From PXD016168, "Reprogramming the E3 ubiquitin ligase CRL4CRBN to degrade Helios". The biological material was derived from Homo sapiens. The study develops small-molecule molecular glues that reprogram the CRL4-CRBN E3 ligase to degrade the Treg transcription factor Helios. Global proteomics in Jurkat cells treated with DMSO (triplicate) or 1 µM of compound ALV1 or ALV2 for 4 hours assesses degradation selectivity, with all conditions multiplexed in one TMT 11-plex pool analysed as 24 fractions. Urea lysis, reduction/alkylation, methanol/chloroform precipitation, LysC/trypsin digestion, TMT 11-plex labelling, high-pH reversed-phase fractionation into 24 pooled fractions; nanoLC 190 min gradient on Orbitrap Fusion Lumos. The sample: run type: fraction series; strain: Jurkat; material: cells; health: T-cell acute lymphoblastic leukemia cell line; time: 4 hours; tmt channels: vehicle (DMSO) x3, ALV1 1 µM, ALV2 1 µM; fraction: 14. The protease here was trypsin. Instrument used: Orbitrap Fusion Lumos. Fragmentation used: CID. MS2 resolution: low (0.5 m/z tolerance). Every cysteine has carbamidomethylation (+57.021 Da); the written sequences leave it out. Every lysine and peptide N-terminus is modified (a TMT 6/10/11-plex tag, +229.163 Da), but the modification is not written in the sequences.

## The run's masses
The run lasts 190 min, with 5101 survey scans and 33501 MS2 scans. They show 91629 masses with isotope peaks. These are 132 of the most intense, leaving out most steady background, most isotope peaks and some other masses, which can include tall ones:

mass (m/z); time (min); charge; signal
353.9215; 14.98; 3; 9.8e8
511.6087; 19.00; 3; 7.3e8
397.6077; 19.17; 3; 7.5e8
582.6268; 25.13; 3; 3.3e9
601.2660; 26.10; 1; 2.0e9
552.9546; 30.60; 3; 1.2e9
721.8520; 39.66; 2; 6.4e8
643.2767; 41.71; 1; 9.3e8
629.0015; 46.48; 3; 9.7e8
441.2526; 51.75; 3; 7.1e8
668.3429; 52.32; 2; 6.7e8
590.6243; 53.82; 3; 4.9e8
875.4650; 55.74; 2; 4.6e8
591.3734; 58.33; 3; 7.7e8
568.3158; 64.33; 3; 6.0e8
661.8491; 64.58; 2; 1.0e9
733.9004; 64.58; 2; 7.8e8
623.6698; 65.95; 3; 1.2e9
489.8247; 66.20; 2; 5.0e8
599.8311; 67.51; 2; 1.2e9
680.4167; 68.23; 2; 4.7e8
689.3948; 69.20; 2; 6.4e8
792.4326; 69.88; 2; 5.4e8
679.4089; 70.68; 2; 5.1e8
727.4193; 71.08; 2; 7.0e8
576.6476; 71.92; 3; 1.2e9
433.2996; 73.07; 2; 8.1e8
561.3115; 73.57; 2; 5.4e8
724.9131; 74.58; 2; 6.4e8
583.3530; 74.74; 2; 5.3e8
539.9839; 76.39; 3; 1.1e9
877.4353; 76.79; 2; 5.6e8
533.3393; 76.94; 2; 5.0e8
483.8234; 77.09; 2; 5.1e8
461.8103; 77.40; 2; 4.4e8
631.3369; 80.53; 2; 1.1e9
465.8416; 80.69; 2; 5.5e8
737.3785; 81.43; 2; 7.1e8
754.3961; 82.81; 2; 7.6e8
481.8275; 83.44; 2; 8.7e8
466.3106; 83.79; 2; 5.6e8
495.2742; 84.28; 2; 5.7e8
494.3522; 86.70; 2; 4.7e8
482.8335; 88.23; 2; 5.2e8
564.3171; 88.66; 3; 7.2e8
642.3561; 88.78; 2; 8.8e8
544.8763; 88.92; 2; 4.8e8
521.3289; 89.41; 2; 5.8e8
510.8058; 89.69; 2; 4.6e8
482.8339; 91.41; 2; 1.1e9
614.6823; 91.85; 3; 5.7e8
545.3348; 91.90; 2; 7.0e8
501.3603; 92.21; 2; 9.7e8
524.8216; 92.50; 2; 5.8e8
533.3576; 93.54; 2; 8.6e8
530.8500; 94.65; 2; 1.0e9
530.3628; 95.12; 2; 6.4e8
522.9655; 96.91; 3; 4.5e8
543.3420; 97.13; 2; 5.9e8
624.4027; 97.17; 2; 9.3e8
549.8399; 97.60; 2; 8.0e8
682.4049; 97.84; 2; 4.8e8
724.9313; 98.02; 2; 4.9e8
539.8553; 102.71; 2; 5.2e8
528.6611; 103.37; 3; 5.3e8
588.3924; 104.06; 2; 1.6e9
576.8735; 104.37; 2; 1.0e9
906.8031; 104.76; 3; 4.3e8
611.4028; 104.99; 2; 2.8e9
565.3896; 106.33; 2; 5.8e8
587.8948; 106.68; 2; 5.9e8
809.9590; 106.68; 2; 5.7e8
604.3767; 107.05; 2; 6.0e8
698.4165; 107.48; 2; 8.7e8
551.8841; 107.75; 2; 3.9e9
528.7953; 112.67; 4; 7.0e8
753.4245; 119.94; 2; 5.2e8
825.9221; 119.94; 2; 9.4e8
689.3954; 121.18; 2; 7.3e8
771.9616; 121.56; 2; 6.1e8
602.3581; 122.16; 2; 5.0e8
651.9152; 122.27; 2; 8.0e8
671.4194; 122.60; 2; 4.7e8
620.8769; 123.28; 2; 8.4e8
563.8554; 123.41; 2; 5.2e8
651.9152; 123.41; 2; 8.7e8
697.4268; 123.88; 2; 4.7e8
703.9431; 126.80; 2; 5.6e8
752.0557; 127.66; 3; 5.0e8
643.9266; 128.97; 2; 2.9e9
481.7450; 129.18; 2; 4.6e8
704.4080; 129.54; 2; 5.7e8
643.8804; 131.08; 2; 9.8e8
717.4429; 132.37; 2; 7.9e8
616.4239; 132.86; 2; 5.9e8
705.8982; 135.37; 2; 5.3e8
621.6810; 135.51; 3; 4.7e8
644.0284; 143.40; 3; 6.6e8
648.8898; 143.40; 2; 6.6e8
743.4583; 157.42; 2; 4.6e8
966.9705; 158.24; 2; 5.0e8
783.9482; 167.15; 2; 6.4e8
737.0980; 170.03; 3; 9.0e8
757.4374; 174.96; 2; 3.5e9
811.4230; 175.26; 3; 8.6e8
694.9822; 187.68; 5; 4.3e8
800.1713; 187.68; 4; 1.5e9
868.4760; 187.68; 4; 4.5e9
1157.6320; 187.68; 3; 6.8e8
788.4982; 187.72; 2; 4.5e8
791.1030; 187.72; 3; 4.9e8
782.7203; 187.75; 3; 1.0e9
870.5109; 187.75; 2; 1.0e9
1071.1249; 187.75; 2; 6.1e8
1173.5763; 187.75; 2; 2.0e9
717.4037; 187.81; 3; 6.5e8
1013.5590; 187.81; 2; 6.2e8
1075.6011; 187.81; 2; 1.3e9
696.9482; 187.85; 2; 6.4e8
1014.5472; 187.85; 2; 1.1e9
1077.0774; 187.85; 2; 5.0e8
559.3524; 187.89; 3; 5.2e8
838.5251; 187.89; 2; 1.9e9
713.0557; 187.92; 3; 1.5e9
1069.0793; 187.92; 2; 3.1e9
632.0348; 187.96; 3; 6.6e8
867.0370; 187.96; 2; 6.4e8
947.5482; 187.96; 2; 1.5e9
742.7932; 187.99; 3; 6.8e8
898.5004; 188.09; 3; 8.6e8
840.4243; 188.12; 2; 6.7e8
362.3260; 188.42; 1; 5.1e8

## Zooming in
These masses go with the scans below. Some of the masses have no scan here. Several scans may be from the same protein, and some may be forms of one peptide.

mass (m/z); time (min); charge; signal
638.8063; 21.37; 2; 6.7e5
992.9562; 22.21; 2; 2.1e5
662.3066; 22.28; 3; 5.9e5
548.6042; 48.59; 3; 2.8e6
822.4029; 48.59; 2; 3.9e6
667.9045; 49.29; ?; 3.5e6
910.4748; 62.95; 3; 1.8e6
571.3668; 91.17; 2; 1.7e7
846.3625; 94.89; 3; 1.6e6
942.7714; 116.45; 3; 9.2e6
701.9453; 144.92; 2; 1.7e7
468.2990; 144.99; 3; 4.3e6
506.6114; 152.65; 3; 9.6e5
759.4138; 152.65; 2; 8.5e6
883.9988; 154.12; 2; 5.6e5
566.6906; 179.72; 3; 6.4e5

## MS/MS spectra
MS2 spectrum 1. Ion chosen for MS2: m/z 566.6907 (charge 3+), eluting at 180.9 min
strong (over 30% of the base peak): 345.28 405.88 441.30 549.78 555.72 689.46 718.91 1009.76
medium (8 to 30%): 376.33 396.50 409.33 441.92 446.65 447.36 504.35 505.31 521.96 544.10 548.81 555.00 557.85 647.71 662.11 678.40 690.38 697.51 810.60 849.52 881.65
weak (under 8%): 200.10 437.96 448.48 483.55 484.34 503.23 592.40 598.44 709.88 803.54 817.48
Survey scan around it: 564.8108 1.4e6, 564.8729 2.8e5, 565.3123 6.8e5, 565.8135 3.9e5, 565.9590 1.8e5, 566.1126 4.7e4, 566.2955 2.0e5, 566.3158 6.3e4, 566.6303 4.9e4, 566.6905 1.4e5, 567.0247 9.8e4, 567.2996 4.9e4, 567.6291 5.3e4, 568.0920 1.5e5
Rank 1: LALLGLAQPSEK
Match probability: 99%
Protein: Cyanocobalamin reductase / alkylcobalamin dealkylase (MMACHC, Q9Y4U1)
Annotated peaks:
345.28,y4++
376.33,y1+
405.88,b6++
409.33,y5++
441.30,b7++
505.31,y2+ or b8++
592.40,y3+
662.11,b11++
678.40,y11++
689.46,y4+
690.38,y4+ M+1
697.51,b5+
810.60,b6+
817.48,y5+
881.65,b7+
1009.76,b8+

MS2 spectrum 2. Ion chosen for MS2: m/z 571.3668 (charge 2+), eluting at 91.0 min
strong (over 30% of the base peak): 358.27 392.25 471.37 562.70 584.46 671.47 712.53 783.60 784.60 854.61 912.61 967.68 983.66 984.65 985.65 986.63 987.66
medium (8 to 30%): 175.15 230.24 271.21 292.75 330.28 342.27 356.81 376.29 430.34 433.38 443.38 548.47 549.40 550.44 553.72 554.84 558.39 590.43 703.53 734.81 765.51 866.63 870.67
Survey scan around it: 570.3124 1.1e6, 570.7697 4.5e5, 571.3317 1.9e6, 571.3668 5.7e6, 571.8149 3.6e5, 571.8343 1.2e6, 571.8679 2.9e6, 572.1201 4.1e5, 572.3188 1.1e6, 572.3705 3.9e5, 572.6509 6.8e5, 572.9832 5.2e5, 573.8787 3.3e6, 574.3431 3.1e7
Rank 1: QLLQAALR
Match probability: 99%
Protein: Coiled-coil and C2 domain-containing protein 1A (CC2D1A, Q6P1N0)
Annotated peaks:
175.15,y1+
271.21,y2-NH3+
330.28,a1+
342.27,y3-NH3+
358.27,b1+
430.34,y4+
443.38,a2+
471.37,b2+
558.39,y5+
562.70,parent-H2O++
584.46,b3+
671.47,y6+
712.53,b4+
765.51,b5-H2O+
783.60,b5+
784.60,y7+
854.61,b6+
967.68,b7+

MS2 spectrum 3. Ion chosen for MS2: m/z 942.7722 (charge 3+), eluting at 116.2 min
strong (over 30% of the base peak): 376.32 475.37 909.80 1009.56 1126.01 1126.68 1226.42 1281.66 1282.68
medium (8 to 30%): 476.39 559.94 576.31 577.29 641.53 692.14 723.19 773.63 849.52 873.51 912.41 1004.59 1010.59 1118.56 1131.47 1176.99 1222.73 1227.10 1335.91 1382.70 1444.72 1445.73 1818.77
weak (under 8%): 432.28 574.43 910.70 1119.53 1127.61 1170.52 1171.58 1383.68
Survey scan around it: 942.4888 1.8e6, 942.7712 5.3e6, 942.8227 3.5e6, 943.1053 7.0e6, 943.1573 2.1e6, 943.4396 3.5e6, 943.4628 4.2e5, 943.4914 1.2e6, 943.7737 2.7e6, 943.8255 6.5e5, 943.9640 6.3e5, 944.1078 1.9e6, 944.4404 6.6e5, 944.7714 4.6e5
Rank 1: TTPQSEMGGYYCNVCDCVVK
Match probability: 99%
Protein: Zinc finger matrin-type protein 2 (ZMAT2, Q96NC0)
Annotated peaks:
376.32,y1+
432.28,b2+
475.37,y2+
476.39,y2+ M+1
559.94,b9++
574.43,y3+
641.53,b10++
692.14,y9++
723.19,b11++
773.63,y10++
849.52,y5+
873.51,b6+
909.80,b14++
1004.59,b7+
1009.56,y6+
1010.59,y6+ M+1
1118.56,b9+
1119.53,b9+ M+1
1126.68,b17++
1222.73,y8+
1226.42,b19++
1281.66,b10+
1282.68,b10+ M+1
1382.70,y9+
1383.68,y9+ M+1
1444.72,b11+

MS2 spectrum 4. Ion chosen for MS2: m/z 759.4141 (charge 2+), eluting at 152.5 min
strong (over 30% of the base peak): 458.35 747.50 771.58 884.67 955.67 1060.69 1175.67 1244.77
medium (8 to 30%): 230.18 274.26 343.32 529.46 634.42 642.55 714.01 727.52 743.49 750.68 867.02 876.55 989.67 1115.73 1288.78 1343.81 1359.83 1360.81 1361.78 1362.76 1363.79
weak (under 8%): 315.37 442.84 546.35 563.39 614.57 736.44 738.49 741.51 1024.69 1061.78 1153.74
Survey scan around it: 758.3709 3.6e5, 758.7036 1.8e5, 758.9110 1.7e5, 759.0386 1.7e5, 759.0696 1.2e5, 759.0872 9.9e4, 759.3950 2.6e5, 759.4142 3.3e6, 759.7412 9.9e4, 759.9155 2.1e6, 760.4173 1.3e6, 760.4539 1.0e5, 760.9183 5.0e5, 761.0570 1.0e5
Rank 1: LDALEIACEVR
Match probability: 99%
Protein: Coiled-coil and C2 domain-containing protein 1A (CC2D1A, Q6P1N0)
Annotated peaks:
274.26,y2+
315.37,a1+
343.32,b1+
458.35,b2+
529.46,b3+
546.35,y4-NH3+
563.39,y4+
614.57,a4+
634.42,y5+
642.55,b4+
747.50,y6+
750.68,parent-H2O++
771.58,b5+
876.55,y7+
884.67,b6+
955.67,b7+
989.67,y8+
1060.69,y9+
1061.78,y9+ M+1
1115.73,b8+
1175.67,y10+
1244.77,b9+
1343.81,b10+

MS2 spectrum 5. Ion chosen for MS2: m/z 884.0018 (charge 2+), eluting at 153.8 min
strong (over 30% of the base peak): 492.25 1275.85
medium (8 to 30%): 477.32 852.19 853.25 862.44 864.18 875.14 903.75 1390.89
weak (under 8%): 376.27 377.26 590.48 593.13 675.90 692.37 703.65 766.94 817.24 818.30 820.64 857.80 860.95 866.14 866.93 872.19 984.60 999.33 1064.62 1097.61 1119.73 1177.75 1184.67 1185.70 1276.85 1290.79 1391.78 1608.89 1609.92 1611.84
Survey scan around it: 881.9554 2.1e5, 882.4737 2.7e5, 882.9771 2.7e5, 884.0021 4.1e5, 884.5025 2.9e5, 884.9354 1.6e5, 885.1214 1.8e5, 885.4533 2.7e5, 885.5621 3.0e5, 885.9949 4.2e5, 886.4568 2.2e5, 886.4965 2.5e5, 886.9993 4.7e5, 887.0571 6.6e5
Rank 1: FN(+0.98)GVSEAELLTK
Match probability: 99%
Protein: G/T mismatch-specific thymine DNA glycosylase (TDG, Q13569)
Annotated peaks:
376.27,y1+
477.32,y2+
492.25,b2+
590.48,y3+
703.65,y4+
875.14,parent-H2O++
903.75,y6+
1064.62,b8+
1119.73,y8+
1177.75,b9+
1275.85,y10+
1276.85,y10+ M+1
1290.79,b10+
1390.89,y11+

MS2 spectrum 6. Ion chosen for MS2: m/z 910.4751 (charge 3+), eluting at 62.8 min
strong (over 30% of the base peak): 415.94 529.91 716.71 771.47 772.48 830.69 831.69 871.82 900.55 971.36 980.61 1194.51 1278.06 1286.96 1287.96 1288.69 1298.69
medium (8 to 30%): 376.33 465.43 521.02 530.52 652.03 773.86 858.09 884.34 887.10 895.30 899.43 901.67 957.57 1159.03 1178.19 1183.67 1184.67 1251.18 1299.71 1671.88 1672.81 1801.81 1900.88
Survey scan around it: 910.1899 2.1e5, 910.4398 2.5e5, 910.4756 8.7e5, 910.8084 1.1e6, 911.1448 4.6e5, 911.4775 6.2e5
Rank 1: LANQDEGPEDEEDEVPKK
Match probability: 99%
Protein: Coiled-coil and C2 domain-containing protein 1A (CC2D1A, Q6P1N0)
Annotated peaks:
376.33,y1+
415.94,y3++
465.43,y4++
529.91,y5++
652.03,y7++
716.71,y8++
771.47,b5+
772.48,b5+ M+1
773.86,y9++
830.69,y3+
831.69,y3+ M+1
887.10,y11++
900.55,b6+
957.57,b7+
1159.03,y16++
1183.67,b9+
1184.67,b9+ M+1
1194.51,y17++
1298.69,b10+
1299.71,b10+ M+1
1671.88,b13+

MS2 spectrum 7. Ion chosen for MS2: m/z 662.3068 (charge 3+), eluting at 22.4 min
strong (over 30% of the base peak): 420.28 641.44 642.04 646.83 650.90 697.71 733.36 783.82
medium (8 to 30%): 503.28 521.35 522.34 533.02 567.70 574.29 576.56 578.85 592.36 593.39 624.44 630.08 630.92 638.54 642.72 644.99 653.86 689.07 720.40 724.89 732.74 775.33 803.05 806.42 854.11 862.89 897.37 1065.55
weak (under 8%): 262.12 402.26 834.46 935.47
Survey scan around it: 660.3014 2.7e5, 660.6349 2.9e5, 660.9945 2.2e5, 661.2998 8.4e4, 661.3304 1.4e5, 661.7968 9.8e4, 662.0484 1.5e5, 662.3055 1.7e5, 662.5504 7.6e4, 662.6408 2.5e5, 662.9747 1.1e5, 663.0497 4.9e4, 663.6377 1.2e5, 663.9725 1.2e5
Rank 1: SWSSEEESNQATGTSR
Match probability: 99%
Protein: F-box DNA helicase 1 (FBH1, Q8NFZ0)
Annotated peaks:
262.12,y2+
402.26,y4-H2O+
420.28,y4+
503.28,b2+
521.35,y5+
522.34,y5+ M+1
533.02,b7++
574.29,y6-H2O+
576.56,b8++
592.36,y6+
593.39,y6+ M+1
624.44,b9-H2O++
697.71,b10++
720.40,y7+
732.74,b11++ or y14-H2O++
783.82,b12++
803.05,b13-H2O++
806.42,b5+
834.46,y8+
935.47,b6+

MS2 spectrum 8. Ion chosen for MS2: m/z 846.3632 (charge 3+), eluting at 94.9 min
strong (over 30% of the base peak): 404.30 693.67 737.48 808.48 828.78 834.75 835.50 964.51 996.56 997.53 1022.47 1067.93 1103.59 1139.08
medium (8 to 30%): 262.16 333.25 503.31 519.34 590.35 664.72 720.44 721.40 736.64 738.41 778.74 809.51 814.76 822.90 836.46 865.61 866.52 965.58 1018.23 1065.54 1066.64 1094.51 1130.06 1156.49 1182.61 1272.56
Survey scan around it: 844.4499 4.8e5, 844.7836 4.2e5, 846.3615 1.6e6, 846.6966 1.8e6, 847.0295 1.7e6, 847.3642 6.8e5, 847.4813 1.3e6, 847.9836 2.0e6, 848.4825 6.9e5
Rank 1: SMAAFAGMCDGGSTEDGCVAASR
Match probability: 99%
Protein: Arginine-glutamic acid dipeptide repeats protein (RERE, Q9P2R6)
Annotated peaks:
262.16,y2+
333.25,y3+
404.30,y4+
503.31,y5+
519.34,b3+
590.35,b4+
664.72,b11++
693.67,b12++
720.44,y7+
721.40,y7+ M+1
737.48,b5+
738.41,b5+ M+1
808.48,b6+
809.51,b6+ M+1
835.50,y8+
836.46,y8+ M+1
865.61,b7+ or y17++
964.51,y9+
965.58,y9+ M+1
996.56,b8+
997.53,b8+ M+1
1018.23,b18++
1065.54,y10+
1066.64,y10+ M+1
1156.49,b9+

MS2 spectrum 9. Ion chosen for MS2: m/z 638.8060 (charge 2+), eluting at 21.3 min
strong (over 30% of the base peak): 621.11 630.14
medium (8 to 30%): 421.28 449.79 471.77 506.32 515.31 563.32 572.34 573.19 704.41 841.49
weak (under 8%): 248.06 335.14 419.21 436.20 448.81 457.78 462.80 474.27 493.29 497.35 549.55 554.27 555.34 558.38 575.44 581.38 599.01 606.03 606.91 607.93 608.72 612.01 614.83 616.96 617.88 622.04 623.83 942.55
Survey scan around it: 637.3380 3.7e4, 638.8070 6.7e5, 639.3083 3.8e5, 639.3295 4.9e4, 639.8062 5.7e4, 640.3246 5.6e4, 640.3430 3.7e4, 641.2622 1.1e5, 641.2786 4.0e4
Rank 1: MITEHTSND
Match probability: 99%
Protein: Nucleolysin TIAR (TIAL1, Q01085)
Annotated peaks:
248.06,y2+
335.14,y3+
419.21,y4-NH3+
421.28,b5++
436.20,y4+
449.79,y8-H2O++
471.77,b6++
474.27,b2+
506.32,b7-H2O++
515.31,b7++
558.38,b3-NH3+
563.32,b8-H2O++
572.34,b8++
575.44,b3+
630.14,parent-H2O++
704.41,b4+
841.49,b5+
942.55,b6+

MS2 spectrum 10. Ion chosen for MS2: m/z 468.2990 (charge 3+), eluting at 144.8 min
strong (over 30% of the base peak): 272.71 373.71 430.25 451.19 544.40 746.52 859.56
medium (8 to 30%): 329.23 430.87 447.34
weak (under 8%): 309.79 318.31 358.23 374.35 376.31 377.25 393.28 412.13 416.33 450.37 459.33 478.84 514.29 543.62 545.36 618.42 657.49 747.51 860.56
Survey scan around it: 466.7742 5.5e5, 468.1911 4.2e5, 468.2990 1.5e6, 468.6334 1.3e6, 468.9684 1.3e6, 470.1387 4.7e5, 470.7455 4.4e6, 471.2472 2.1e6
Rank 1: QLFQLPAK
Match probability: 99%
Protein: Mortality factor 4-like protein 2 (MORF4L2, Q15014)
Annotated peaks:
272.71,y3++
309.79,b3++
329.23,y4++
373.71,b4++
376.31,y1+
377.25,y1+ M+1
430.25,b5++
447.34,y2+
544.40,y3+
545.36,y3+ M+1
618.42,b3+
657.49,y4+
746.52,b4+
747.51,b4+ M+1
859.56,b5+
860.56,b5+ M+1

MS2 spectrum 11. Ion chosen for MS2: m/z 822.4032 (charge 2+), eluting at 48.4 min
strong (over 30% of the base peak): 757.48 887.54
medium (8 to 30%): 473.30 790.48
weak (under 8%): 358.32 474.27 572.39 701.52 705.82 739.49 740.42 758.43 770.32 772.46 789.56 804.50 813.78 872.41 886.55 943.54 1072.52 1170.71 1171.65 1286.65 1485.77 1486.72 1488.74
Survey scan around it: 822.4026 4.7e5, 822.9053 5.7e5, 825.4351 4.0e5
Rank 1: QDVEADPWGNQR
Match probability: 99%
Protein: Cyanocobalamin reductase / alkylcobalamin dealkylase (MMACHC, Q9Y4U1)
Annotated peaks:
358.32,b1+
473.30,b2+
474.27,y4+
572.39,b3+
701.52,b4+
740.42,y6-NH3+
757.48,y6+
758.43,y6+ M+1
772.46,b5+
887.54,b6+
943.54,y8+
1072.52,y9+
1170.71,b8+
1171.65,y10+
1286.65,y11+

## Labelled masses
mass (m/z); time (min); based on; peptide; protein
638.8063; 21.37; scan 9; MITEHTSND; TIAL1
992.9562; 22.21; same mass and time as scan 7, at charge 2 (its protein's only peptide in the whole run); SWSSEEESNQATGTSR; FBH1 (rests on one peptide)
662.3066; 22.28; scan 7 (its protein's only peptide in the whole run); SWSSEEESNQATGTSR; FBH1 (rests on one peptide)
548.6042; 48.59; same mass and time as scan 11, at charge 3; QDVEADPWGNQR; MMACHC
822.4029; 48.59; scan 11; QDVEADPWGNQR; MMACHC
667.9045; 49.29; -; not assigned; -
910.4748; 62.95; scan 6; LANQDEGPEDEEDEVPKK; CC2D1A
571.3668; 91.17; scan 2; QLLQAALR; CC2D1A
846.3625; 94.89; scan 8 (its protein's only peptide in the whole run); SMAAFAGMCDGGSTEDGCVAASR; RERE (rests on one peptide)
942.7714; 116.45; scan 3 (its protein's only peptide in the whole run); TTPQSEMGGYYCNVCDCVVK; ZMAT2 (rests on one peptide)
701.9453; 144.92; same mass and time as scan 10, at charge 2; QLFQLPAK; MORF4L2
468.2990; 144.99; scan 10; QLFQLPAK; MORF4L2
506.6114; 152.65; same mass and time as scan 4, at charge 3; LDALEIACEVR; CC2D1A
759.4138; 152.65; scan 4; LDALEIACEVR; CC2D1A
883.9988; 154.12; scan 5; FN(+0.98)GVSEAELLTK; TDG
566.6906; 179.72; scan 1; LALLGLAQPSEK; MMACHC

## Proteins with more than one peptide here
- Scans 1 and 11: 2 peptides of Cyanocobalamin reductase / alkylcobalamin dealkylase (MMACHC, Q9Y4U1). These scans cover residues 133-144 and 231-242 of its 282 residues.
- Scans 2, 4 and 6: 3 peptides of Coiled-coil and C2 domain-containing protein 1A (CC2D1A, Q6P1N0). These scans cover residues 435-452, 503-510 and 758-768 of its 951 residues.